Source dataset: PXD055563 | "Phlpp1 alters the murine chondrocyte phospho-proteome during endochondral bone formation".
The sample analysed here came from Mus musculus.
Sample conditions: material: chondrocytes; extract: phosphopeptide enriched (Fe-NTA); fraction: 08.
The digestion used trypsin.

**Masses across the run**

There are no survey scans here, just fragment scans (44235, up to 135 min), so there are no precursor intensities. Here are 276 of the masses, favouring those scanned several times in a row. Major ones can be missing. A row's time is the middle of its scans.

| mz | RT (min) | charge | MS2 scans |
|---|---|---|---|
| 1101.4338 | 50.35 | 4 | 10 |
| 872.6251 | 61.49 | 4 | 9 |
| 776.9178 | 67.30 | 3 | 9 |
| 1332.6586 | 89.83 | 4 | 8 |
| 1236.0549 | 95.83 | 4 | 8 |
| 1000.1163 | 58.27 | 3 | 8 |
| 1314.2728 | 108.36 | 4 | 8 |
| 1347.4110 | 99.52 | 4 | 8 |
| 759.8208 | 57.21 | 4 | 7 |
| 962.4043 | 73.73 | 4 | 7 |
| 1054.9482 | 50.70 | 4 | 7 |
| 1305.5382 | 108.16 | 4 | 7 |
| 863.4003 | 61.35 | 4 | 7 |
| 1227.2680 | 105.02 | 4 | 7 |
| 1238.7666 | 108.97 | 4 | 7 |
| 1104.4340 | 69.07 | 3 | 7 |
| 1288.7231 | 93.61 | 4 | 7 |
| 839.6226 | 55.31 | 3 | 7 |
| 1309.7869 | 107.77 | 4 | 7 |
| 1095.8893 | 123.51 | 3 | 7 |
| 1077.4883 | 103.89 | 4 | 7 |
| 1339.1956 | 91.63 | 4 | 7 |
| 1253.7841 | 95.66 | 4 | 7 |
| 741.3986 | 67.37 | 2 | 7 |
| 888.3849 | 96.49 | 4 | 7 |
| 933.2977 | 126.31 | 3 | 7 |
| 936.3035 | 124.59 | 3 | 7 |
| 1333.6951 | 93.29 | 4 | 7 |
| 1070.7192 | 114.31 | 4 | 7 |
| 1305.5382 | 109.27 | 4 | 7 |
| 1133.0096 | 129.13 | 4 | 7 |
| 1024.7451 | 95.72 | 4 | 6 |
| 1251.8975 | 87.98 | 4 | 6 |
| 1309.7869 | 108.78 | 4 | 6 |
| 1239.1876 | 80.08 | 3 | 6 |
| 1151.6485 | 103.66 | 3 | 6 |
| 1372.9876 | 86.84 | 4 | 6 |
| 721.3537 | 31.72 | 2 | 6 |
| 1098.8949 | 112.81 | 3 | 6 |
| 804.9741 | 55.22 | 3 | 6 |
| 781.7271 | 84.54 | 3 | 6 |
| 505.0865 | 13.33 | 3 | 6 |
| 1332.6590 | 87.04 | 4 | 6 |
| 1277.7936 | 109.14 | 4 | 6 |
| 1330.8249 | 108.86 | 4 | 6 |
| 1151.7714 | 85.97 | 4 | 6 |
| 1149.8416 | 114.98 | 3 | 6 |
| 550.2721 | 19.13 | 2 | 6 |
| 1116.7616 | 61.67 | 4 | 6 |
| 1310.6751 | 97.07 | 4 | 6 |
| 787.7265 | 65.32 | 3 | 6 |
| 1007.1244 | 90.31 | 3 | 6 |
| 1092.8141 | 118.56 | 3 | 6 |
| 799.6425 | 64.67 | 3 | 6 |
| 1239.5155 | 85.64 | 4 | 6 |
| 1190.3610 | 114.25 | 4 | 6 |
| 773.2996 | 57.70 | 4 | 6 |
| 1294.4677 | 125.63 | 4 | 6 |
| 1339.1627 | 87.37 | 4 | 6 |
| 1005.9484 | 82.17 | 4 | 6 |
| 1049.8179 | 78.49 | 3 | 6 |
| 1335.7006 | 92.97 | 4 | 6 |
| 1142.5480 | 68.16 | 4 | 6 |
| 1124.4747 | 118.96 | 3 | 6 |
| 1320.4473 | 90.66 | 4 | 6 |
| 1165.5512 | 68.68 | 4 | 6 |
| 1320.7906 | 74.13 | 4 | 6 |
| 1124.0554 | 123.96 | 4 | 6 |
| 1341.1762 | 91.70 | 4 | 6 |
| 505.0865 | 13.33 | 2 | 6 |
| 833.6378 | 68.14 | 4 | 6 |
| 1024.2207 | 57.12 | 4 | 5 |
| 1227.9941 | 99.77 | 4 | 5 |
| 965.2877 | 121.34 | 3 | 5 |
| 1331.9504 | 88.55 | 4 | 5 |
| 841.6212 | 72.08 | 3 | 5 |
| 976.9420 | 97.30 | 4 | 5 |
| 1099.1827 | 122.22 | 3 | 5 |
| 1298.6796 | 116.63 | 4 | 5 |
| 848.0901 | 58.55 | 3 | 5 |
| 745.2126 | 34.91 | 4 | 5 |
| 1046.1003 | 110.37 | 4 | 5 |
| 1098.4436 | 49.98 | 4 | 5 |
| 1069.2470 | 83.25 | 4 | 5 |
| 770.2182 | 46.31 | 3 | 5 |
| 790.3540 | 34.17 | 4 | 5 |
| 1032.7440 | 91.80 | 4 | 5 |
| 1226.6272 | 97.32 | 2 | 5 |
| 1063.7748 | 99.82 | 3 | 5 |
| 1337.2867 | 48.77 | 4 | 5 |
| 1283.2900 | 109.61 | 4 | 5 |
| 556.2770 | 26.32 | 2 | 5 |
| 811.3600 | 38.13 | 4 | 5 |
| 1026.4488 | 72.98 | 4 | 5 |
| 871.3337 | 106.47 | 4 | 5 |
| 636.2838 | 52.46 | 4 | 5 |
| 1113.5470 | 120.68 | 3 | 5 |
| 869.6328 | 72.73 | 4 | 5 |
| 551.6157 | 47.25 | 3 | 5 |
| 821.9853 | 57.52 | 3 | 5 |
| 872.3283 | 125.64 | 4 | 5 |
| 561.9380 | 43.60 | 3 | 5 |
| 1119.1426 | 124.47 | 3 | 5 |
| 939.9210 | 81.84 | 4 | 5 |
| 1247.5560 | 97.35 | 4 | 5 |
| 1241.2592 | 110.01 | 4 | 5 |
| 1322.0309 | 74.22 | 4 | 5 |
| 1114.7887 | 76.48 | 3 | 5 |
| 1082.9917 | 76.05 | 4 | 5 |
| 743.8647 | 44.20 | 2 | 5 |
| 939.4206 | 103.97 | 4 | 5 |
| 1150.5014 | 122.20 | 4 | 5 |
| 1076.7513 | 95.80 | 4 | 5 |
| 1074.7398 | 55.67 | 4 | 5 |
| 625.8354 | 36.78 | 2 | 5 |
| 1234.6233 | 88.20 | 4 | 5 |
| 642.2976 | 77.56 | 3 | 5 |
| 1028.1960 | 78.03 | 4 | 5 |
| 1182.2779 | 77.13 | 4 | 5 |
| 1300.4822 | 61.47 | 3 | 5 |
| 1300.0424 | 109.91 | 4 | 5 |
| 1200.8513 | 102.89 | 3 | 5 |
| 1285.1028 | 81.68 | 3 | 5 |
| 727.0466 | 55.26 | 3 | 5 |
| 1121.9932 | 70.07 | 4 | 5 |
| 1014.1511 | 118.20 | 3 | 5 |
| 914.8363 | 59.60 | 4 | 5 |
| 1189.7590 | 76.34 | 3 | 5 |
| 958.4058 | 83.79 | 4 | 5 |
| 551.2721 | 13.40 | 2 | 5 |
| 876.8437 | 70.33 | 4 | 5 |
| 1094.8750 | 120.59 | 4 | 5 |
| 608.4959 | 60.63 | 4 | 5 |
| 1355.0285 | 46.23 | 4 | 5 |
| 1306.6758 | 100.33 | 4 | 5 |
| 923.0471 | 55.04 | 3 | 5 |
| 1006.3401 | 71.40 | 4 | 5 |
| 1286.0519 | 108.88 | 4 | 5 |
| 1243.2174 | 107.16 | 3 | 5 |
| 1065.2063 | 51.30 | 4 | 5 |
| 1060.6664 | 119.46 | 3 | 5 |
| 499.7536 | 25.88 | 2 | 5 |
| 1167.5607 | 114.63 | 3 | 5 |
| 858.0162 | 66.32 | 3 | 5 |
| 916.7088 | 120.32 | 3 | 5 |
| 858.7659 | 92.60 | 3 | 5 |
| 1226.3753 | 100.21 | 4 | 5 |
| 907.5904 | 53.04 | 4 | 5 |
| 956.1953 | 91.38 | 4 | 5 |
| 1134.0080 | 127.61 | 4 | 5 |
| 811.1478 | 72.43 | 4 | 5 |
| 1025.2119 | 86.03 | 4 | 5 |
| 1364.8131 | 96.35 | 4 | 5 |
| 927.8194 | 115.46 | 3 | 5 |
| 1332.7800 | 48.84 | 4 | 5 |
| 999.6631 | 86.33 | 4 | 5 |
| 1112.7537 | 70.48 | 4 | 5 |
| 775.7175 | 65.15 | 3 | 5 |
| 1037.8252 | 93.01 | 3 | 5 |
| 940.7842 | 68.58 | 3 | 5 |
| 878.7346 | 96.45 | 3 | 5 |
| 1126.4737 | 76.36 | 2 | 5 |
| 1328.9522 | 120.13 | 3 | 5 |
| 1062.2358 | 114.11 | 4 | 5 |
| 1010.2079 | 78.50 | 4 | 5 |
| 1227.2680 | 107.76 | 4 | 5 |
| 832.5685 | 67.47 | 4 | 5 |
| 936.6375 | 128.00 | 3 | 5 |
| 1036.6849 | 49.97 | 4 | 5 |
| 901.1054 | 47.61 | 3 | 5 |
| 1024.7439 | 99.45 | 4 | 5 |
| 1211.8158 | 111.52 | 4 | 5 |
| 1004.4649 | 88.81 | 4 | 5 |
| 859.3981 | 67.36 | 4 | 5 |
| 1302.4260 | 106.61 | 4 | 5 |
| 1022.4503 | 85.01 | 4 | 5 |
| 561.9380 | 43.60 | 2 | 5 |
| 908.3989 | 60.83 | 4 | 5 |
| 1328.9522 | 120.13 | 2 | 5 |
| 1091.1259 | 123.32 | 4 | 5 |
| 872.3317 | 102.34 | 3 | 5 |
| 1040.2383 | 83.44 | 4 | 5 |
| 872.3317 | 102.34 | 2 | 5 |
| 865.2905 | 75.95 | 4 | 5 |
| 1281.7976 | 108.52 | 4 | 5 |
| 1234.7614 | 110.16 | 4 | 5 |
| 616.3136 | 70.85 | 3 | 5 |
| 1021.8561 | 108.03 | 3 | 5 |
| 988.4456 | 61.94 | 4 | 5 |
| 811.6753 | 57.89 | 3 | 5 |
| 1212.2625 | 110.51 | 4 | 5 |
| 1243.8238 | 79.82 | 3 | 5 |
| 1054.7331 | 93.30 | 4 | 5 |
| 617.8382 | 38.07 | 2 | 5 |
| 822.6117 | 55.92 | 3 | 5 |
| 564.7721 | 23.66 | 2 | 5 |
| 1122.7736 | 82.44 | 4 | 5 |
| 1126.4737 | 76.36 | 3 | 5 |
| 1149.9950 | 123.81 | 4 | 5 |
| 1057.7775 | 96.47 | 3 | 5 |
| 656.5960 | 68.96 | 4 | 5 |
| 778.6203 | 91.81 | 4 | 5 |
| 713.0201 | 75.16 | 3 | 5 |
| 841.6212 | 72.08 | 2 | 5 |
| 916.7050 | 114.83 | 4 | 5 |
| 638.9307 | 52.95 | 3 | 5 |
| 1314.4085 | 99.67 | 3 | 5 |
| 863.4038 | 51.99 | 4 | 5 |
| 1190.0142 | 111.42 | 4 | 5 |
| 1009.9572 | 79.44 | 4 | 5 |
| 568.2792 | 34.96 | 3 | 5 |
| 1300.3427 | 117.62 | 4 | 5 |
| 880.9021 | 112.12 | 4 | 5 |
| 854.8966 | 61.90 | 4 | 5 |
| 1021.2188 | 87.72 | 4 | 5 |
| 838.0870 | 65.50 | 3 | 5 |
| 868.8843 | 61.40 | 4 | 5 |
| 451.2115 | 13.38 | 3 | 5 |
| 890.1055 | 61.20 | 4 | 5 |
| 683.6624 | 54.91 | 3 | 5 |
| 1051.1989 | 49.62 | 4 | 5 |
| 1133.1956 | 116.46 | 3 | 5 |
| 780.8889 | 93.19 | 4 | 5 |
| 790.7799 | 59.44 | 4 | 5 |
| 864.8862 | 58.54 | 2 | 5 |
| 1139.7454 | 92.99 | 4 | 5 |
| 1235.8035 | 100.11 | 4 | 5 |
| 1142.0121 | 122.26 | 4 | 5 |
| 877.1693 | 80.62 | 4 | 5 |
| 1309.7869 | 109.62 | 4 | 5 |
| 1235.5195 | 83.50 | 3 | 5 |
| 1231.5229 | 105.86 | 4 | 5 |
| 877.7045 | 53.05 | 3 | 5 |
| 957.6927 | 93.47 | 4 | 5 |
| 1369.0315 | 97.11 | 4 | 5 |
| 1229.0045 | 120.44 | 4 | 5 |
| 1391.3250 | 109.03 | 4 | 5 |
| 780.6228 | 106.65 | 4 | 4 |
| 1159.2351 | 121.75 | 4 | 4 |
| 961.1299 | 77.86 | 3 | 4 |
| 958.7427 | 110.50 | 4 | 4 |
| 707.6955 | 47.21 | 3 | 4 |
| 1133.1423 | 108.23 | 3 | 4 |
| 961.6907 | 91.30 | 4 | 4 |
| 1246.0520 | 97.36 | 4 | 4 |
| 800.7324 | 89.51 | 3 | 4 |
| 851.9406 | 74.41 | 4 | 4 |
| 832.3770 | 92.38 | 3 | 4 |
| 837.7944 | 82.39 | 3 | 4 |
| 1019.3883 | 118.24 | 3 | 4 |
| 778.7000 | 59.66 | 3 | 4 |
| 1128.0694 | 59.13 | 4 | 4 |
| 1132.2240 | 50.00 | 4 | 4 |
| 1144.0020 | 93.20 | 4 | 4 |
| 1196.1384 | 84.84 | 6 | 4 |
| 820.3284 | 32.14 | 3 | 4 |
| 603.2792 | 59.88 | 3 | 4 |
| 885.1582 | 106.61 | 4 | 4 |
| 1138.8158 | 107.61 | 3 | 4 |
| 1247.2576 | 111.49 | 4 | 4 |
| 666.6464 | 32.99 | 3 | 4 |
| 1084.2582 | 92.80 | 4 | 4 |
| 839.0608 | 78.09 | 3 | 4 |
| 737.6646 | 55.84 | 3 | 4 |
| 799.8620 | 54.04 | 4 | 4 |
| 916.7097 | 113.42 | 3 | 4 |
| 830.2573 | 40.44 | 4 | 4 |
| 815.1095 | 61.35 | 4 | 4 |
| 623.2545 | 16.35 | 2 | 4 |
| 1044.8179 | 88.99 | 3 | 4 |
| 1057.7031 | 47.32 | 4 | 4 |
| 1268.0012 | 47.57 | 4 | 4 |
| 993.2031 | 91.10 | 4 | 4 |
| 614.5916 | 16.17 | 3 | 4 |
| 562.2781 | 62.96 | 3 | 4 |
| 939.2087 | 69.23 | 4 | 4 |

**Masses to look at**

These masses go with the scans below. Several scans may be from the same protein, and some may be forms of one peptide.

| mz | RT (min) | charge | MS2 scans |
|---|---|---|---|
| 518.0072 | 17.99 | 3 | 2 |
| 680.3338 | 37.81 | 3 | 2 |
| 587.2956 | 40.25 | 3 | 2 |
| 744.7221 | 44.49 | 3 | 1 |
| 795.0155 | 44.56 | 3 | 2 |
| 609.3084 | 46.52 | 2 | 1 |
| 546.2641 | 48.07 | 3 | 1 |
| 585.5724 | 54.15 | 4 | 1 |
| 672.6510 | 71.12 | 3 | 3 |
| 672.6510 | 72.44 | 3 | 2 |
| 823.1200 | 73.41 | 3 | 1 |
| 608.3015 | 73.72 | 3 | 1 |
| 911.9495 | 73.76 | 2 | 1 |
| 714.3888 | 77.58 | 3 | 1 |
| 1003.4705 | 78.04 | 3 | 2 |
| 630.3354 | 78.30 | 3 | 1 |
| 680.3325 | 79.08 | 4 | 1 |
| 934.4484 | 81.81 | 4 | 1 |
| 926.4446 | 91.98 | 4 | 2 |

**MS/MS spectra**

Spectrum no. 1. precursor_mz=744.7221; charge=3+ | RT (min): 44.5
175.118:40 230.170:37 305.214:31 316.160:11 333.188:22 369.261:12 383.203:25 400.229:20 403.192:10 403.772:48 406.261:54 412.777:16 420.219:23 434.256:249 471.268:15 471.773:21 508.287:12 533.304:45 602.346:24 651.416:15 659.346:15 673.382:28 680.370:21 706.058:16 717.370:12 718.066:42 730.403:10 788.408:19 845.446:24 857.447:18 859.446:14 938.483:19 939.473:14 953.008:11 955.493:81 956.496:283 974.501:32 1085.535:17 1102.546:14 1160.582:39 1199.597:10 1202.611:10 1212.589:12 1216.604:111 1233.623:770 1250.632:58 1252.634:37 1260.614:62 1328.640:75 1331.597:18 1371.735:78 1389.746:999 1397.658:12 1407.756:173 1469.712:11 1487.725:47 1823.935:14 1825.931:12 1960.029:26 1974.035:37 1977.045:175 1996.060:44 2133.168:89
Top hit: (+304.21)-K(+304.21)S(+79.97)PEQESVSTAPQR (99%)
Protein: Spartin (Spart, Q8R1X6)
Matched peaks: 175.118 = y1; 305.214 = tag ion; 369.261 = b1 2+; 383.203 = y3-NH3; 400.229 = y3; 403.772 = b2-H3PO4 2+; 471.268 = y4; 659.346 = y6; 845.446 = y8; 1102.546 = y10; 1328.640 = y12; 1397.658 = y13-H3PO4

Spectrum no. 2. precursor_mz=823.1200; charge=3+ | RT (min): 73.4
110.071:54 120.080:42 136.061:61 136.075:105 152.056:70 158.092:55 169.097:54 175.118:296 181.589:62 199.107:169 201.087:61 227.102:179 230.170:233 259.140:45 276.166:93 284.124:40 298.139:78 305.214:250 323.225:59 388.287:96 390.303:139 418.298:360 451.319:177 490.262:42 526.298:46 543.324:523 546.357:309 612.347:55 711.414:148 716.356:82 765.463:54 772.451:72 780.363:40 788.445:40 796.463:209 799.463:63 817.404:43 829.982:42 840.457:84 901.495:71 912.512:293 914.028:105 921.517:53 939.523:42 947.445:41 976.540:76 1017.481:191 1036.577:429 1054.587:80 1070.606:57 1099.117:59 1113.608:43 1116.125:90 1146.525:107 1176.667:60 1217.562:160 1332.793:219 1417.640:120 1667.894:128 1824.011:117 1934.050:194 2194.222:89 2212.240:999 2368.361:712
Top hit: (+304.21)-IQPEEK(+304.21)PVEVS(+79.97)PAVTR (99%)
Protein: Spartin (Spart, Q8R1X6)
Matched peaks: 158.092 = y1-NH3; 175.118 = y1; 259.140 = y2-NH3; 276.166 = y2; 305.214 = tag ion; 390.303 = a1; 418.298 = b1; 526.298 = y5-NH3; 543.324 = y5; 546.357 = b2; 612.347 = y6-H3PO4; 711.414 = y7-H3PO4; 765.463 = b8 2+; 772.451 = b4; 788.445 = internal PEEK(+304.21); 799.463 = y12-H3PO4 2+; 829.982 = b9 2+; 840.457 = y8-H3PO4; 901.495 = b5; 912.512 = y14-H3PO4 2+; 914.028 = b11-H3PO4 2+; 939.523 = y9-H3PO4; 976.540 = y15-H3PO4 2+; 1036.577 = y10-H3PO4; 1824.011 = y14-H3PO4

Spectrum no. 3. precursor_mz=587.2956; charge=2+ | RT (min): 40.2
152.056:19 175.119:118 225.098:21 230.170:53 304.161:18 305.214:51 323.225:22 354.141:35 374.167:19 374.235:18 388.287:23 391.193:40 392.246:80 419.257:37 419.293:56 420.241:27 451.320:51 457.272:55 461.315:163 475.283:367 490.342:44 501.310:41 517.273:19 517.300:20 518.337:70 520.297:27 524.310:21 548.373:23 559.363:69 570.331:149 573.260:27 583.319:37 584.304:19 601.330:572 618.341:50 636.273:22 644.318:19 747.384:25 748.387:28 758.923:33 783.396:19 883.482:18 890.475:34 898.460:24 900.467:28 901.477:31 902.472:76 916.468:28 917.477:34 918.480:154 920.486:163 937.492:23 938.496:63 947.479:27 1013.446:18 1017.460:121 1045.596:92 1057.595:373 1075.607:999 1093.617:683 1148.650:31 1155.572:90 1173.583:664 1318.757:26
Top hit: (+304.21)-ST(+79.97)PLSER (98%)
Protein: Zinc finger protein 106 (Znf106, O88466)
Matched peaks: 175.119 = y1; 304.161 = y2; 305.214 = tag ion; 374.167 = y3-NH3; 391.193 = y3; 392.246 = b1; 475.283 = b2-H3PO4; 573.260 = b2; 583.319 = y5-H2O; 584.304 = y5-NH3; 601.330 = y5; 783.396 = b4; 1173.583 = parent

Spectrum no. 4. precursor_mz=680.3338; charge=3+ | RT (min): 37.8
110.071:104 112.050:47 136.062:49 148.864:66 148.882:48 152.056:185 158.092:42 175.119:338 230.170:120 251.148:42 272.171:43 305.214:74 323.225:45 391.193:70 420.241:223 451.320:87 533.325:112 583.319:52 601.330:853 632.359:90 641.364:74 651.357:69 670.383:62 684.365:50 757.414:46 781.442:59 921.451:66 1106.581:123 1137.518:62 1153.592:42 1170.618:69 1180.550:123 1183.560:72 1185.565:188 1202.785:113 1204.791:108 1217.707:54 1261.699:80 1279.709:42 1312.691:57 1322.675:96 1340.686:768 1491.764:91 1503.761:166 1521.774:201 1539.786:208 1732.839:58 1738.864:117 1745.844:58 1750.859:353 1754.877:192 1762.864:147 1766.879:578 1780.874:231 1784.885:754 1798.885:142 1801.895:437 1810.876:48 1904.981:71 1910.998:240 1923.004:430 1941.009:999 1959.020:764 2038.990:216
Relative to scan 3, this peptide measures about 865.40 Da heavier. The peaks in common include scan 3's y1, y3 and y5.
Top hit: (+304.21)-DLHSQERST(+79.97)PLSER (95%)
Protein: Zinc finger protein 106 (Znf106, O88466)
Matched peaks: 110.071 = Imm-H; 158.092 = y1-NH3; 175.119 = y1; 305.214 = tag ion; 391.193 = y3; 420.241 = b1; 533.325 = b2; 583.319 = y5-H2O; 601.330 = y5; 670.383 = b3; 684.365 = y6-H3PO4; 757.414 = b4; 1153.592 = b7-NH3; 1170.618 = b7; 1340.686 = b9-H3PO4; 1521.774 = y13-H3PO4; 2038.990 = parent

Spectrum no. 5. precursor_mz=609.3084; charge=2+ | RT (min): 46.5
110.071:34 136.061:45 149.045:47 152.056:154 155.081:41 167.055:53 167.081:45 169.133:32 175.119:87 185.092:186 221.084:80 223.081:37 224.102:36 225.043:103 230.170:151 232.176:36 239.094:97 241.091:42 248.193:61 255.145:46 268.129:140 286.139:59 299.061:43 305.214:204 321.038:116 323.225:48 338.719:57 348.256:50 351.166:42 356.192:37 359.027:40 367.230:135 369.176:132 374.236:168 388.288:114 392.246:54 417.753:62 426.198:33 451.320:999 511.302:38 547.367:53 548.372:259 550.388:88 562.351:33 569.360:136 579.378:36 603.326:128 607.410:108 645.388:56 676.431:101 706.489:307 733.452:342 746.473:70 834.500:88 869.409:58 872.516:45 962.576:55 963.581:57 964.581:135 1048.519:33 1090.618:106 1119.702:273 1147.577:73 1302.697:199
Top hit: (+42.01)-AATTGS(+79.97)GVK(+304.21) (99%)
Protein: Ubiquitin-conjugating enzyme E2 variant 1 (Ube2v1, Q9CZY3)
Matched peaks: 167.081 = b2-H2O; 185.092 = b2; 268.129 = b3-H2O; 286.139 = b3; 305.214 = tag ion; 338.719 = y4-H3PO4 2+; 367.230 = y5-H3PO4 2+; 369.176 = b4-H2O; 417.753 = y6-H3PO4 2+; 426.198 = b5-H2O; 451.320 = y1; 550.388 = y2; 607.410 = y3; 676.431 = y4-H3PO4; 733.452 = y5-H3PO4; 834.500 = y6-H3PO4

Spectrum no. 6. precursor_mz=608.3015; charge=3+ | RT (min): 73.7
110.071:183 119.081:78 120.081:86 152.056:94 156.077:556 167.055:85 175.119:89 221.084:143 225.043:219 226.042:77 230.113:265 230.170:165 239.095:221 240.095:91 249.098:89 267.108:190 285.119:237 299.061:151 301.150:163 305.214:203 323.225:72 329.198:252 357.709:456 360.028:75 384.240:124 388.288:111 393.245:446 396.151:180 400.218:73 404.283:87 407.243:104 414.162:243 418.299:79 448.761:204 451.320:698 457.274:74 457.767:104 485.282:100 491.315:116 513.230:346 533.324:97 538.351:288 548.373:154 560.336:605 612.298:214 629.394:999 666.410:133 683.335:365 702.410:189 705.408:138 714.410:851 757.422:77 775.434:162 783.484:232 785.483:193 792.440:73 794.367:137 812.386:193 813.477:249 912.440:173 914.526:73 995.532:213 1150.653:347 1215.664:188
Top hit: (+304.21)-SVS(+79.97)PGVTQAVVEEH (99%)
Protein: Microtubule-associated protein 1B (Map1b, P14873)
Matched peaks: 110.071 = Imm-H; 156.077 = y1; 267.108 = y2-H2O; 285.119 = y2; 301.150 = internal TQA; 305.214 = tag ion; 396.151 = y3-H2O; 400.218 = internal VTQA; 414.162 = y3; 491.315 = b2; 513.230 = y4; 560.336 = b3-H3PO4; 612.298 = y5; 683.335 = y6; 714.410 = b5-H3PO4; 812.386 = b5; 813.477 = b6-H3PO4; 912.440 = y8; 914.526 = b7-H3PO4

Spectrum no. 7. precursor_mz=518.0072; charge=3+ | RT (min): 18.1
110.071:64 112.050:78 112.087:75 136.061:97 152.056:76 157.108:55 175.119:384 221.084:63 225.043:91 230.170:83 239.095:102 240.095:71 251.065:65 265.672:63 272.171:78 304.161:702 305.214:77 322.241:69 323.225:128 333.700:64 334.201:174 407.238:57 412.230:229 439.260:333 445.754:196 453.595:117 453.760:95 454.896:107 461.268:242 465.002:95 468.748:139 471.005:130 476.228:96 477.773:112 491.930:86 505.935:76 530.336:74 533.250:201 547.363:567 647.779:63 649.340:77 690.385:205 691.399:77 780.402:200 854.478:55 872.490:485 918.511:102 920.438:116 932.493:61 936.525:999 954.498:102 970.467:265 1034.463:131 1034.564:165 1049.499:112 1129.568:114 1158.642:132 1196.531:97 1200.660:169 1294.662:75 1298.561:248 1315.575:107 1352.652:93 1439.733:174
Top hit: (+304.21)-TAK(+304.21)LILER (35%)
Protein: Endoplasmic reticulum junction formation protein lunapark (Lnpk, Q7TQ95), if the peptide is right
Matched peaks: 112.087 = Imm-R-NH3; 157.108 = y1-H2O; 175.119 = y1; 265.672 = y4 2+; 304.161 = y2; 305.214 = tag ion; 530.336 = y4

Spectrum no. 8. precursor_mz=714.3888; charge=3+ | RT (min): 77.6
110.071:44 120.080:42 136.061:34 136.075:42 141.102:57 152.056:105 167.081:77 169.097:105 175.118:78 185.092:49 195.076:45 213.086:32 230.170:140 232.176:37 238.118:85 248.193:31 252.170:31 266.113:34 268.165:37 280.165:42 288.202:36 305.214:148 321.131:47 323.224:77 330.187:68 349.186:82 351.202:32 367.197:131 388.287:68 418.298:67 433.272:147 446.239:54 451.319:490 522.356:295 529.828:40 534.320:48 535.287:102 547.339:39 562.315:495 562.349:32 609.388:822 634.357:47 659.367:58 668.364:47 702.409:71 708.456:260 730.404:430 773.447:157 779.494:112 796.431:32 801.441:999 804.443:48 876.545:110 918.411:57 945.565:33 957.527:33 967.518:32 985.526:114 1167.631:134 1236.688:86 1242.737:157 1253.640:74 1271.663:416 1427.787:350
Top hit: (+304.21)-QEPAAPSLS(+79.97)PAVSAK(+304.21) (99%)
Protein: Transcription factor 7-like 1 (Tcf7l1, Q9Z1J1)
Matched peaks: 141.102 = internal PA-CO; 167.081 = internal PS-H2O; 169.097 = internal PA; 185.092 = internal PS; 268.165 = internal PAV; 305.214 = tag ion; 433.272 = b1; 451.319 = y1; 522.356 = y2; 529.828 = y8-H3PO4 2+; 534.320 = a2; 562.315 = b2; 609.388 = y3; 659.367 = b3; 702.409 = a4; 708.456 = y4; 730.404 = b4; 773.447 = a5; 779.494 = y5; 801.441 = b5; 876.545 = y6; 945.565 = y7-H3PO4; 957.527 = a7; 967.518 = b7-H2O; 985.526 = b7; 1167.631 = b9-H3PO4; 1242.737 = y10-H3PO4

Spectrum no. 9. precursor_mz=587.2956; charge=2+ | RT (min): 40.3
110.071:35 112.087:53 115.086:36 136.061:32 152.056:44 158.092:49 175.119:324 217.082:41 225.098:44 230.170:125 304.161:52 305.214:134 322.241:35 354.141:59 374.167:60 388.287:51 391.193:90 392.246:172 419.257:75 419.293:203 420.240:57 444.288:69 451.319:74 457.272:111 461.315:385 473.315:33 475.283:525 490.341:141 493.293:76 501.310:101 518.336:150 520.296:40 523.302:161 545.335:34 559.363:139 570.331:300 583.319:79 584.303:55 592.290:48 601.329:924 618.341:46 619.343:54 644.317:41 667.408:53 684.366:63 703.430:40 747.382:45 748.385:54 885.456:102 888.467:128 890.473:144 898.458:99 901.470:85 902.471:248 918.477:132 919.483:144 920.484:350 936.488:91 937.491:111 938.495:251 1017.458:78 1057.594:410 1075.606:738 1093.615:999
Same precursor as scan 3 and at about the same time. Shared peaks include that scan's b1, y1, y2, y3 and y5.
Top hit: (+304.21)-ST(+79.97)PLSER (98%)
Protein: Zinc finger protein 106 (Znf106, O88466)
Matched peaks: 112.087 = Imm-R-NH3; 158.092 = y1-NH3; 175.119 = y1; 304.161 = y2; 305.214 = tag ion; 374.167 = y3-NH3; 391.193 = y3; 392.246 = b1; 475.283 = b2-H3PO4; 583.319 = y5-H2O; 584.303 = y5-NH3; 601.329 = y5; 684.366 = y6-H3PO4

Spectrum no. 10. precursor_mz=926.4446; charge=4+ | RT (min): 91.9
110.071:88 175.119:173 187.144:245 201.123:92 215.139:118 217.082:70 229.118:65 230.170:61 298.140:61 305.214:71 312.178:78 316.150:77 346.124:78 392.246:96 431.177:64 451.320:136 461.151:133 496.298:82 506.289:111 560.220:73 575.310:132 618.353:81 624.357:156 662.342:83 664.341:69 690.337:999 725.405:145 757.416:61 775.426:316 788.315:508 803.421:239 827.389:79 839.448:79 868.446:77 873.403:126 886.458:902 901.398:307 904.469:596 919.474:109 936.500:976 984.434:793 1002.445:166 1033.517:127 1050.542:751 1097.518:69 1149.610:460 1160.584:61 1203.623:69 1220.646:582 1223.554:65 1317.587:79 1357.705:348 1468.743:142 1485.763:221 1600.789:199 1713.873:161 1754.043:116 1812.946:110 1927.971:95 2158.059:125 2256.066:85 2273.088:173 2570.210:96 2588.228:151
Top hit: (+304.21)-SNS(+79.97)DITISDIDTEDVLDQHAVNPNTGAALHR (99%)
Protein: Signal-induced proliferation-associated 1-like protein 2 (Sipa1l2, Q80TE4)
Matched peaks: 110.071 = Imm-H; 175.119 = y1; 187.144 = internal IT-CO; 201.123 = internal IS; 215.139 = internal IT; 217.082 = internal DT; 229.118 = internal DI; 298.140 = internal ISD-H2O; 305.214 = tag ion; 312.178 = y2; 316.150 = internal ISD; 346.124 = internal DTE; 392.246 = b1; 431.177 = internal SDID; 461.151 = internal DTED; 496.298 = y4; 506.289 = b2; 575.310 = y11 2+; 624.357 = y6; 690.337 = b4-H3PO4; 725.405 = y7; 788.315 = b4; 803.421 = b5-H3PO4; 839.448 = y8; 873.403 = a5; 901.398 = b5; 904.469 = b6-H3PO4; 919.474 = y9-NH3; 936.500 = y9; 984.434 = b6-H2O; 1002.445 = b6; 1033.517 = y10-NH3; 1050.542 = y10; 1097.518 = b7-H2O; 1149.610 = y11; 1203.623 = y12-NH3; 1220.646 = y12; 1317.587 = b9; 1357.705 = y13; 1468.743 = y14-NH3; 1485.763 = y14; 1600.789 = y15; 1713.873 = y16; 1812.946 = y17; 1927.971 = y18; 2158.059 = y20; 2256.066 = y21-NH3; 2273.088 = y21; 2570.210 = y24-H2O; 2588.228 = y24

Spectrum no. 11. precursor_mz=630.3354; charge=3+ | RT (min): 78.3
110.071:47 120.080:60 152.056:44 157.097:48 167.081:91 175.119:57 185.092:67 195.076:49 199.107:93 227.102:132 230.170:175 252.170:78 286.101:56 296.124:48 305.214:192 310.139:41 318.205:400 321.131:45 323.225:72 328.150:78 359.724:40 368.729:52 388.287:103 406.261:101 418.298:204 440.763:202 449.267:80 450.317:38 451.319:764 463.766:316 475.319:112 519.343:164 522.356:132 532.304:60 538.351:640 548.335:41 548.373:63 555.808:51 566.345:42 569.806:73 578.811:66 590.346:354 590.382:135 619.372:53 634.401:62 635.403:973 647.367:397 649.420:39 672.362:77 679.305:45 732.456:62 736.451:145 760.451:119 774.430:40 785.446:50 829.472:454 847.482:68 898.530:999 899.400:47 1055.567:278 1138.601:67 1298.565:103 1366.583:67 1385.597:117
Top hit: (+304.21)-LGN(+0.98)GLS(+79.97)PETPSK(+304.21) (90%)
Protein: GDNF-inducible zinc finger protein 1 (Gzf1, Q4VBD9)
Matched peaks: 157.097 = internal PS-CO; 167.081 = internal PS-H2O; 185.092 = internal PS; 199.107 = internal TP; 227.102 = internal PE; 305.214 = tag ion; 310.139 = internal PET-H2O; 318.205 = y3 2+; 328.150 = internal PET; 359.724 = y4-H2O 2+; 368.729 = y4 2+; 418.298 = b1; 451.319 = y1; 475.319 = b2; 538.351 = y2; 590.346 = b3; 619.372 = a4; 635.403 = y3; 647.367 = b4; 732.456 = a5; 736.451 = y4; 760.451 = b5; 829.472 = b6-H3PO4; 847.482 = y5-H2O; 1055.567 = b8-H3PO4

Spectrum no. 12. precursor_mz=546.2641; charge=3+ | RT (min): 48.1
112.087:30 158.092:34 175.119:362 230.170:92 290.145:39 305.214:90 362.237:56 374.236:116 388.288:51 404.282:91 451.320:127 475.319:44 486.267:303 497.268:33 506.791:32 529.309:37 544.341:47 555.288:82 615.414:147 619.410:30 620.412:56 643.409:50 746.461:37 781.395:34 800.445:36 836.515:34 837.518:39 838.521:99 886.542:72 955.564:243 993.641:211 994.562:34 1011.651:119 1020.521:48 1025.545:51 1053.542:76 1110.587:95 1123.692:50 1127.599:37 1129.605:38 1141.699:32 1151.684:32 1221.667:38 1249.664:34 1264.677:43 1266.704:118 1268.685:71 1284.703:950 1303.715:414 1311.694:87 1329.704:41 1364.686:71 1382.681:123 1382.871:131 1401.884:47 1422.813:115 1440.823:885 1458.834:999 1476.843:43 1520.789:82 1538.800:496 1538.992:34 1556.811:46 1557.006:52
Top hit: (+304.21)-VAS(+79.97)VSRS(+79.97)PVDR (90%); alternatively (+304.21)-VASVS(+79.97)RS(+79.97)PVDR (10%)
The site of the modification is ambiguous.
Protein: Centromere protein C (Cenpc, P49452)
Matched peaks (top candidate): 112.087 = Imm-R-NH3; 158.092 = y1-NH3; 175.119 = y1; 290.145 = y2; 305.214 = tag ion; 404.282 = b1; 475.319 = b2; 486.267 = y4; 544.341 = b3-H3PO4; 555.288 = y5-H3PO4; 643.409 = b4-H3PO4; 886.542 = b6-H3PO4; 1053.542 = b7-H3PO4; 1249.664 = b9-H3PO4; 1364.686 = b10-H3PO4

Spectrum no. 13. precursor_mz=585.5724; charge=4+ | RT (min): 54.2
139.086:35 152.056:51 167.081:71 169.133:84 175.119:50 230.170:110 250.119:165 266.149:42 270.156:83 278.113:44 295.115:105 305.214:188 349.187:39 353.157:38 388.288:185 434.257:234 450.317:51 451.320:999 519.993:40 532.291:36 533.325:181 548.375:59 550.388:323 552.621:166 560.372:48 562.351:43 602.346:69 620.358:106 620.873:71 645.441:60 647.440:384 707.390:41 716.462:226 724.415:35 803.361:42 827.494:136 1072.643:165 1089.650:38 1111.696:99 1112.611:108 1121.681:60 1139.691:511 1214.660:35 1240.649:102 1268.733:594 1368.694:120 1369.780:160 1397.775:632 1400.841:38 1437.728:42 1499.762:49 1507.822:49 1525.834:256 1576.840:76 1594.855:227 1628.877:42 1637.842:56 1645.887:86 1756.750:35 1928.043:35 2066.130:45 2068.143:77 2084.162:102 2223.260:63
Top hit: (+304.21)-EVSSK(+304.21)EEQS(+79.97)PVK(+304.21) (99%)
Protein: Microtubule-associated protein 1B (Map1b, P14873)
Matched peaks: 305.214 = tag ion; 434.257 = b1; 451.320 = y1; 533.325 = b2; 550.388 = y2; 562.351 = internal K(+304.21)E; 602.346 = b3-H2O; 620.358 = b3; 647.440 = y3; 707.390 = b4; 716.462 = y4-H3PO4; 1111.696 = a5; 1121.681 = b5-H2O; 1139.691 = b5; 1268.733 = b6; 1369.780 = a7; 1397.775 = b7; 1507.822 = b8-H2O; 1525.834 = b8; 1594.855 = b9-H3PO4

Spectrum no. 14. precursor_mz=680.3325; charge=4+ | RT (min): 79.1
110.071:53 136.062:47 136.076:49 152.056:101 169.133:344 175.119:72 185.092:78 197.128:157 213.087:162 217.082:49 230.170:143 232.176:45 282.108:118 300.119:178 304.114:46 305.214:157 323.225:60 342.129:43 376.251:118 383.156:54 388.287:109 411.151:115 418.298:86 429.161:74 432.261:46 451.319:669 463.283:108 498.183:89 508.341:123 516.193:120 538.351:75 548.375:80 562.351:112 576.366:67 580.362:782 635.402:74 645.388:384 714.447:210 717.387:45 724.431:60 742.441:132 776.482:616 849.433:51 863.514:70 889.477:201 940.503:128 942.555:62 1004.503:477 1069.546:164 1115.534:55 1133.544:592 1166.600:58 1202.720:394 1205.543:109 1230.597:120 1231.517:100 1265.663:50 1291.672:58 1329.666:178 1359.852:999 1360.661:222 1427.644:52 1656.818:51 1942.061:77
Top hit: (+304.21)-ASLS(+79.97)PM(+15.99)DEPVPDSESPVEK(+304.21) (99%)
Protein: Microtubule-associated protein 1B (Map1b, P14873)
Matched peaks: 169.133 = internal PV-CO; 185.092 = internal SP; 197.128 = internal PV; 213.087 = internal PD; 217.082 = internal SE; 282.108 = internal PDS-H2O; 300.119 = internal PDS; 304.114 = internal SES; 305.214 = tag ion; 342.129 = internal DEP; 376.251 = b1; 429.161 = internal PDSE; 432.261 = y5 2+; 451.319 = y1; 463.283 = b2; 516.193 = internal PDSES; 548.375 = a3; 562.351 = y2-H2O; 576.366 = b3; 580.362 = y2; 645.388 = b4-H3PO4; 742.441 = b5-H3PO4; 776.482 = y4; 863.514 = y5; 889.477 = b6-H3PO4; 1004.503 = b7-H3PO4; 1133.544 = b8-H3PO4; 1230.597 = b9-H3PO4; 1231.517 = b8; 1291.672 = y9; 1329.666 = b10-H3PO4; 1427.644 = b10

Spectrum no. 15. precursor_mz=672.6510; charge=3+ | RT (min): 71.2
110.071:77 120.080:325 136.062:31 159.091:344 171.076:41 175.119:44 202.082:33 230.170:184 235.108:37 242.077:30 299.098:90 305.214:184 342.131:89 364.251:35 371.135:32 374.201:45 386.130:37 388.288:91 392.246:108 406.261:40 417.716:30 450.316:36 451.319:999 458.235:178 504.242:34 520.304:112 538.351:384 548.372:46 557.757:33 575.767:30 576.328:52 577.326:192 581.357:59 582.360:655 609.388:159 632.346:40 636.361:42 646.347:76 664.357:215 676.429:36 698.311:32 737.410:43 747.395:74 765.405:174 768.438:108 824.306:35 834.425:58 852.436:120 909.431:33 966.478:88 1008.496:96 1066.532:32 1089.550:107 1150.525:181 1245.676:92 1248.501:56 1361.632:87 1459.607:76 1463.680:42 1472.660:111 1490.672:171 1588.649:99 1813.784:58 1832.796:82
Top hit: (+304.21)-SQGSTSNS(+79.97)DWMK(+304.21) (99%)
Protein: Microtubule-associated protein 1B (Map1b, P14873)
Matched peaks: 159.091 = Imm-W; 202.082 = internal SN; 305.214 = tag ion; 364.251 = a1; 392.246 = b1; 451.319 = y1; 520.304 = b2; 577.326 = b3; 582.360 = y2; 636.361 = a4; 646.347 = b4-H2O; 664.357 = b4; 737.410 = a5; 747.395 = b5-H2O; 765.405 = b5; 768.438 = y3; 834.425 = b6-H2O; 852.436 = b6; 966.478 = b7; 1066.532 = y6-H3PO4; 1150.525 = b9-H3PO4; 1248.501 = b9

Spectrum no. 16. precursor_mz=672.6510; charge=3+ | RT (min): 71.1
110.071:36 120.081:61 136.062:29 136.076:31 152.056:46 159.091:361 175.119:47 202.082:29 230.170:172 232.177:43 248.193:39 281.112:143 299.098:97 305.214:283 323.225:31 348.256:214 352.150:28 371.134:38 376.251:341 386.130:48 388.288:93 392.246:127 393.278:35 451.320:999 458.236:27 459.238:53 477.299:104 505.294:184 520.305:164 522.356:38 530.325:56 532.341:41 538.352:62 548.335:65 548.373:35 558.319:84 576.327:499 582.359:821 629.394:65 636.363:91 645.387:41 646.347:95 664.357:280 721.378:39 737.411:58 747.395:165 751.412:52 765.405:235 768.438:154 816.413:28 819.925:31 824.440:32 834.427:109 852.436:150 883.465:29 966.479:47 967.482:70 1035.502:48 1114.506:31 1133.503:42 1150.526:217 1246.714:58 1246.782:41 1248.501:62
The same precursor as scan 15 and at about the same time. Shared peaks include scan 15's b4, b5, b6, b7, b9, y1, y2 and y3.
Top hit: (+304.21)-SQGSTSNS(+79.97)DWMK(+304.21) (99%)
Protein: Microtubule-associated protein 1B (Map1b, P14873)
Matched peaks: 159.091 = Imm-W; 202.082 = internal SN; 305.214 = tag ion; 392.246 = b1; 451.320 = y1; 520.305 = b2; 582.359 = y2; 636.363 = a4; 646.347 = b4-H2O; 664.357 = b4; 737.411 = a5; 747.395 = b5-H2O; 751.412 = y3-NH3; 765.405 = b5; 768.438 = y3; 824.440 = a6; 834.427 = b6-H2O; 852.436 = b6; 883.465 = y4; 966.479 = b7; 1035.502 = b8-H3PO4; 1150.526 = b9-H3PO4; 1248.501 = b9

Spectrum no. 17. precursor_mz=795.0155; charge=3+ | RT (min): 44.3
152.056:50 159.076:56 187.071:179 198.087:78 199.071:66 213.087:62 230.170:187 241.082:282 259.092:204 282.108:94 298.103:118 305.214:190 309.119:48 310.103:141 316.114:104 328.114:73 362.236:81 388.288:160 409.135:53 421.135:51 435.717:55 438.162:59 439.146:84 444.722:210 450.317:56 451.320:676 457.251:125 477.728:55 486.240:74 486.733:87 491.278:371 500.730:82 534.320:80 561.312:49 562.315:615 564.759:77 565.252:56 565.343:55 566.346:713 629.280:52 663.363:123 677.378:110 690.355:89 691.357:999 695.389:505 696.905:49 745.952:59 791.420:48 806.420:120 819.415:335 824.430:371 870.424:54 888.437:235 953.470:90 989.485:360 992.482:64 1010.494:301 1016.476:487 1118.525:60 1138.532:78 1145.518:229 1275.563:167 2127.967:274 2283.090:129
Top hit: (+304.21)-GEAEQS(+79.97)EEEGEEEDK(+304.21) (99%)
Protein: Microtubule-associated protein 1B (Map1b, P14873)
Matched peaks: 159.076 = internal EG-CO; 187.071 = internal EG; 241.082 = internal EE-H2O; 259.092 = internal EE; 298.103 = internal EEG-H2O; 305.214 = tag ion; 316.114 = internal EEG; 362.236 = b1; 451.320 = y1; 491.278 = b2; 534.320 = a3; 562.315 = b3; 566.346 = y2; 663.363 = a4; 677.378 = y3-H2O; 691.357 = b4; 695.389 = y3; 791.420 = a5; 806.420 = y4-H2O; 819.415 = b5; 824.430 = y4; 888.437 = b6-H3PO4; 953.470 = y5; 992.482 = y6-H2O; 1010.494 = y6; 1275.563 = b9-H3PO4

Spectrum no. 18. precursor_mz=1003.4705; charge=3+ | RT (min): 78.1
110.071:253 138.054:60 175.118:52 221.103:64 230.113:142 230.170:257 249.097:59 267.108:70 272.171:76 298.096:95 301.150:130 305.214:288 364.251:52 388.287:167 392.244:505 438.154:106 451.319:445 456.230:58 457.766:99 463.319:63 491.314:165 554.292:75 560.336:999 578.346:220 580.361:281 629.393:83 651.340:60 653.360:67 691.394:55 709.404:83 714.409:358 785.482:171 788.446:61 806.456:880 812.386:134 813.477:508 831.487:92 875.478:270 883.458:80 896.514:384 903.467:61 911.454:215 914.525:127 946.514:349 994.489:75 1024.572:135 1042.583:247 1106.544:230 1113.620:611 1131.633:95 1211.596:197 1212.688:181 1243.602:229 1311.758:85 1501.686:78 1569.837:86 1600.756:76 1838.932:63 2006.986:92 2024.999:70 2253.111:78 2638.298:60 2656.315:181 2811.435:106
Top hit: (+304.21)-SVS(+79.97)PGVTQAVVEEHC(+57.02)AS(+79.97)PEEK(+304.21) (99%)
Protein: Microtubule-associated protein 1B (Map1b, P14873)
Matched peaks: 110.071 = Imm-H; 230.113 = internal TQ; 249.097 = internal EH-H2O; 267.108 = internal EH; 298.096 = internal HC(+57.02); 301.150 = internal TQA; 305.214 = tag ion; 364.251 = a1; 392.244 = b1; 451.319 = y1; 463.319 = a2; 491.314 = b2; 554.292 = internal PGVTQA; 560.336 = b3-H3PO4; 580.361 = y2; 691.394 = y3-H2O; 709.404 = y3; 714.409 = b5-H3PO4; 788.446 = y4-H2O; 806.456 = y4; 812.386 = b5; 813.477 = b6-H3PO4; 875.478 = y5-H3PO4; 883.458 = a6; 911.454 = b6; 914.525 = b7-H3PO4; 946.514 = y6-H3PO4; 994.489 = b7-H2O; 1042.583 = b8-H3PO4; 1106.544 = y7-H3PO4; 1113.620 = b9-H3PO4; 1211.596 = b9; 1212.688 = b10-H3PO4; 1243.602 = y8-H3PO4; 1311.758 = b11-H3PO4; 1501.686 = y10-H3PO4; 1569.837 = b13-H3PO4; 1600.756 = y11-H3PO4; 2253.111 = y18-H3PO4

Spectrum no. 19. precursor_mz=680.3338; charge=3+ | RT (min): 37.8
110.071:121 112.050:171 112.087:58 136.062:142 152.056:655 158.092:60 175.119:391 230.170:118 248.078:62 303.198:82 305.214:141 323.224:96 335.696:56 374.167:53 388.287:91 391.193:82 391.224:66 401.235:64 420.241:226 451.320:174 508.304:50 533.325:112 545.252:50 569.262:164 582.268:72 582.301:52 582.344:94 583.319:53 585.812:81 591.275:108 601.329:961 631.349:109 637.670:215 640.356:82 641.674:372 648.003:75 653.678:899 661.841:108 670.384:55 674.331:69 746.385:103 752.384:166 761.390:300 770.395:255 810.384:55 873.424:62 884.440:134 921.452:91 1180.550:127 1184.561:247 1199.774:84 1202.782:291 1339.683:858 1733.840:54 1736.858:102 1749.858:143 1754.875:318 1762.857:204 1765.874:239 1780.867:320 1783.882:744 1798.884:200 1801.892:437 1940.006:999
The same precursor as scan 4 and at about the same time. The peaks in common include scan 4's b1, b2, b3, y1, y3 and y5.
Top hit: (+304.21)-DLHSQERST(+79.97)PLSER (80%); alternatively (+304.21)-DLHSQERS(+79.97)TPLSER (15%)
The site of the modification is ambiguous.
Protein: Zinc finger protein 106 (Znf106, O88466)
Matched peaks (top candidate): 110.071 = Imm-H; 112.087 = Imm-R-NH3; 158.092 = y1-NH3; 175.119 = y1; 305.214 = tag ion; 335.696 = b3 2+; 374.167 = y3-NH3; 391.193 = y3; 420.241 = b1; 533.325 = b2; 583.319 = y5-H2O; 585.812 = b7 2+; 601.329 = y5; 670.384 = b3; 674.331 = parent-H2O 3+; 761.390 = y13-H3PO4 2+; 810.384 = y13 2+

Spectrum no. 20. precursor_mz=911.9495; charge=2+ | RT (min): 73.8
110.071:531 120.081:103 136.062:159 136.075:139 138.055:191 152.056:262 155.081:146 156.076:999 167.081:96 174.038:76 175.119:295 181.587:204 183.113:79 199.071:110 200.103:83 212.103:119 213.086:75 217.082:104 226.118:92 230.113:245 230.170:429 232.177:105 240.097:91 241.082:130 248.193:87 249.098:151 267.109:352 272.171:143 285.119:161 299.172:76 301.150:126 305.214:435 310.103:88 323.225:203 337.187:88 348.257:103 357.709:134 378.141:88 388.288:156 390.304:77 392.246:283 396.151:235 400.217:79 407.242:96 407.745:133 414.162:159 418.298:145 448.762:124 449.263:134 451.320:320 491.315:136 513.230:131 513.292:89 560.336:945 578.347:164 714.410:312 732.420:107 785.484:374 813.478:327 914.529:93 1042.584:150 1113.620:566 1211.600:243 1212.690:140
Same neutral mass as scan 6, at another charge and at about the same time. Recurring here: scan 6's b2, y1, y2, y3 and y4.
Top hit: (+304.21)-SVS(+79.97)PGVTQAVVEEH (75%); alternatively (+304.21)-SVSPGVT(+79.97)QAVVEEH (25%)
The site of the modification is ambiguous.
Protein: Microtubule-associated protein 1B (Map1b, P14873)
Matched peaks (top candidate): 110.071 = Imm-H; 155.081 = internal PG; 156.076 = y1; 200.103 = internal QA; 212.103 = internal TQ-H2O; 230.113 = internal TQ; 267.109 = y2-H2O; 285.119 = y2; 299.172 = internal QAV; 301.150 = internal TQA; 305.214 = tag ion; 392.246 = b1; 396.151 = y3-H2O; 400.217 = internal VTQA; 414.162 = y3; 491.315 = b2; 513.230 = y4; 560.336 = b3-H3PO4; 714.410 = b5-H3PO4; 813.478 = b6-H3PO4; 914.529 = b7-H3PO4; 1042.584 = b8-H3PO4; 1113.620 = b9-H3PO4; 1211.600 = b9; 1212.690 = b10-H3PO4

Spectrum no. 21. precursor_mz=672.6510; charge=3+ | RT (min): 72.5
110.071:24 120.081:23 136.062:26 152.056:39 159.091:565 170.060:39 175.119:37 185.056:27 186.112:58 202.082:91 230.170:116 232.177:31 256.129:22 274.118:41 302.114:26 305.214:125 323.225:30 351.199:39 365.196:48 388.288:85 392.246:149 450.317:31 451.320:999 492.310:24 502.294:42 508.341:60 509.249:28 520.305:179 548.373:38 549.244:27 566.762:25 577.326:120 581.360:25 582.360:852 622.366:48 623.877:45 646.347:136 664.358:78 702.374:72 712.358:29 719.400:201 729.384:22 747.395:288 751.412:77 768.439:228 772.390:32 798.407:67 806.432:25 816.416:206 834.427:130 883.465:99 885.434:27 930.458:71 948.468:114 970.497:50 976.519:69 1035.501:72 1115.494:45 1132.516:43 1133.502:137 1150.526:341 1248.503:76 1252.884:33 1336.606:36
Top hit: (+304.21)-SQGST(+79.97)SNSDWMK(+304.21) (45%); alternatively (+304.21)-SQGSTS(+79.97)NSDWMK(+304.21) (45%); alternatively (+304.21)-SQGS(+79.97)TSNSDWMK(+304.21) (10%)
The site of the modification is ambiguous.
Protein: Microtubule-associated protein 1B (Map1b, P14873)
Matched peaks (top candidate): 159.091 = Imm-W; 202.082 = internal SN; 274.118 = internal DW-CO; 302.114 = internal DW; 305.214 = tag ion; 392.246 = b1; 451.320 = y1; 492.310 = a2; 502.294 = b2-H2O; 520.305 = b2; 577.326 = b3; 582.360 = y2; 646.347 = b4-H2O; 664.358 = b4; 747.395 = b5-H3PO4; 751.412 = y3-NH3; 768.439 = y3; 834.427 = b6-H3PO4; 883.465 = y4; 948.468 = b7-H3PO4; 970.497 = y5; 1035.501 = b8-H3PO4; 1150.526 = b9-H3PO4; 1248.503 = b9; 1336.606 = b10-H3PO4

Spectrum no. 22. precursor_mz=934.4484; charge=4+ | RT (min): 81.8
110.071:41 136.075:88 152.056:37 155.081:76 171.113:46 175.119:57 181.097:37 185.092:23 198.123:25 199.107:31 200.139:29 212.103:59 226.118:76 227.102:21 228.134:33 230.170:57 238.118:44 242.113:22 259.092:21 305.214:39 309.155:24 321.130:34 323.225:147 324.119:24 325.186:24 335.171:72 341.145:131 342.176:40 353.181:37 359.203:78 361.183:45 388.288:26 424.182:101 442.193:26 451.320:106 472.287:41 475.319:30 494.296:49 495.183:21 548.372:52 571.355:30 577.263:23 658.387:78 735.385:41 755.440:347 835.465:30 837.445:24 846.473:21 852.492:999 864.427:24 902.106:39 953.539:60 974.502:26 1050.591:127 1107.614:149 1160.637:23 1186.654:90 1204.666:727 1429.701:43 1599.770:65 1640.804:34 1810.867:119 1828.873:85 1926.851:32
Top hit: (+304.21)-TSSDS(+79.97)ALHTSVMNPNPQDTYPGPTPPSVLPSR (15%); alternatively (+304.21)-T(+79.97)SSDSALHTSVMNPNPQDTYPGPTPPSVLPSR (15%); alternatively (+304.21)-TSSDSALHTS(+79.97)VMNPNPQDTYPGPTPPSVLPSR (15%); alternatively (+304.21)-TS(+79.97)SDSALHTSVMNPNPQDTYPGPTPPSVLPSR (15%)
The site of the modification is ambiguous.
Protein: CREB-regulated transcription coactivator 2 (Crtc2, Q3U182), if the peptide is right
Matched peaks (top candidate): 110.071 = Imm-H; 136.075 = Imm-Y; 155.081 = internal PG; 171.113 = internal PT-CO; 175.119 = y1; 181.097 = internal PT-H2O; 185.092 = internal PS; 198.123 = internal PQ-CO; 199.107 = internal PT; 212.103 = internal NP; 226.118 = internal PQ; 228.134 = y4-NH3 2+; 305.214 = tag ion; 309.155 = internal PNP; 341.145 = internal PQD; 342.176 = y3-NH3; 353.181 = internal PGPT; 359.203 = y3; 442.193 = internal PQDT; 472.287 = y4; 494.296 = internal PPSVL; 571.355 = y5; 658.387 = y6; 755.440 = y7; 835.465 = y8-NH3; 852.492 = y8; 953.539 = y9; 1050.591 = y10; 1107.614 = y11; 1186.654 = y12-H2O; 1204.666 = y12; 1828.873 = b15-H3PO4; 1926.851 = b15

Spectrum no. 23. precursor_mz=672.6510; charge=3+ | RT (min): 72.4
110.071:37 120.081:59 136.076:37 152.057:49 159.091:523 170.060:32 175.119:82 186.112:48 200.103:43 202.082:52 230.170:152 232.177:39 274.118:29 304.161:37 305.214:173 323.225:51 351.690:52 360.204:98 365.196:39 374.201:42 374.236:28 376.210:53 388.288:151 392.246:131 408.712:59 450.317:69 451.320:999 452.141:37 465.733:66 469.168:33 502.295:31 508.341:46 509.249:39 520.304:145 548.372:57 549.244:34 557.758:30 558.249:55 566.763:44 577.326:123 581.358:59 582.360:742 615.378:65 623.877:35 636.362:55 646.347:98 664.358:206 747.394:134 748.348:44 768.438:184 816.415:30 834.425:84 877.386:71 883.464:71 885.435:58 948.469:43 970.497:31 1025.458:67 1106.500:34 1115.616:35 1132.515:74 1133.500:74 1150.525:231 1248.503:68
Same precursor as scan 15. A modification may sit on another residue here, which would move the fragments between the two sites. The peaks in common include scan 15's b1, b2, b3, b4, b9, y1, y2 and y3.
Top hit: (+304.21)-SQGST(+79.97)SNSDWMK(+304.21) (75%); alternatively (+304.21)-SQGSTS(+79.97)NSDWMK(+304.21) (15%); alternatively (+304.21)-SQGS(+79.97)TSNSDWMK(+304.21) (5%)
The site of the modification is ambiguous.
Protein: Microtubule-associated protein 1B (Map1b, P14873)
Matched peaks (top candidate): 159.091 = Imm-W; 202.082 = internal SN; 305.214 = tag ion; 376.210 = y3-NH3 2+; 392.246 = b1; 451.320 = y1; 502.295 = b2-H2O; 520.304 = b2; 577.326 = b3; 582.360 = y2; 636.362 = a4; 646.347 = b4-H2O; 664.358 = b4; 747.394 = b5-H3PO4; 768.438 = y3; 834.425 = b6-H3PO4; 883.464 = y4; 948.469 = b7-H3PO4; 970.497 = y5; 1150.525 = b9-H3PO4; 1248.503 = b9

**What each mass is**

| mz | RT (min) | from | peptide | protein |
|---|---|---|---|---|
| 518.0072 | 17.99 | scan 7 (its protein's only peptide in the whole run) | (+304.21)-TAK(+304.21)LILER (only a guess) | Lnpk, if the peptide is right (rests on one peptide) |
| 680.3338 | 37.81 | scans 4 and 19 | (+304.21)-DLHSQERST(+79.97)PLSER | Znf106 |
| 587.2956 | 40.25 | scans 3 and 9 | (+304.21)-ST(+79.97)PLSER | Znf106 |
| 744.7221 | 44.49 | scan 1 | (+304.21)-K(+304.21)S(+79.97)PEQESVSTAPQR | Spart |
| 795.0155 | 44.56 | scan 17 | (+304.21)-GEAEQS(+79.97)EEEGEEEDK(+304.21) | Map1b |
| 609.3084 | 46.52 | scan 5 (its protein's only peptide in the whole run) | (+42.01)-AATTGS(+79.97)GVK(+304.21) | Ube2v1 (rests on one peptide) |
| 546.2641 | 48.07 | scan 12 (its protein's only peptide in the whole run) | (+304.21)-VAS(+79.97)VSRS(+79.97)PVDR (site uncertain) | Cenpc (rests on one peptide) |
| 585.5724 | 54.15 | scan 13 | (+304.21)-EVSSK(+304.21)EEQS(+79.97)PVK(+304.21) | Map1b |
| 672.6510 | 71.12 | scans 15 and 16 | (+304.21)-SQGSTSNS(+79.97)DWMK(+304.21) | Map1b |
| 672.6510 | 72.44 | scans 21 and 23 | (+304.21)-SQGST(+79.97)SNSDWMK(+304.21) (site uncertain) | Map1b |
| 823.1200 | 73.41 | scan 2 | (+304.21)-IQPEEK(+304.21)PVEVS(+79.97)PAVTR | Spart |
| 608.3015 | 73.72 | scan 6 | (+304.21)-SVS(+79.97)PGVTQAVVEEH | Map1b |
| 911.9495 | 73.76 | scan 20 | (+304.21)-SVS(+79.97)PGVTQAVVEEH (site uncertain) | Map1b |
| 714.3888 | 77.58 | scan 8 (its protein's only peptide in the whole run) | (+304.21)-QEPAAPSLS(+79.97)PAVSAK(+304.21) | Tcf7l1 (rests on one peptide) |
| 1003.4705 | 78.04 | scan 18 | (+304.21)-SVS(+79.97)PGVTQAVVEEHC(+57.02)AS(+79.97)PEEK(+304.21) | Map1b |
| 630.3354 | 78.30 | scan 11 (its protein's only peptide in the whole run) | (+304.21)-LGN(+0.98)GLS(+79.97)PETPSK(+304.21) | Gzf1 (rests on one peptide) |
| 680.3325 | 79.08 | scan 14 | (+304.21)-ASLS(+79.97)PM(+15.99)DEPVPDSESPVEK(+304.21) | Map1b |
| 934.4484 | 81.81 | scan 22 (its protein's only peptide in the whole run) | (+304.21)-TSSDS(+79.97)ALHTSVMNPNPQDTYPGPTPPSVLPSR (only a guess) | Crtc2, if the peptide is right (rests on one peptide) |
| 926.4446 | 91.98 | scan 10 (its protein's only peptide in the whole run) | (+304.21)-SNS(+79.97)DITISDIDTEDVLDQHAVNPNTGAALHR | Sipa1l2 (rests on one peptide) |

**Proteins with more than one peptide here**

- Scans 1 and 2: 2 peptides of Spartin (Spart, Q8R1X6). These scans cover residues 125-138 and 464-479 of its 671 residues.
- Scans 3, 4, 9 and 19: 2 peptides of Zinc finger protein 106 (Znf106, O88466). These scans cover residues 970-983 of its 1888 residues.
- Scans 6, 13, 14, 15, 16, 17, 18, 20, 21 and 23: 6 peptides of Microtubule-associated protein 1B (Map1b, P14873). These scans cover residues 336-347, 606-617, 1008-1022, 1291-1311 and 1370-1388 of its 2464 residues.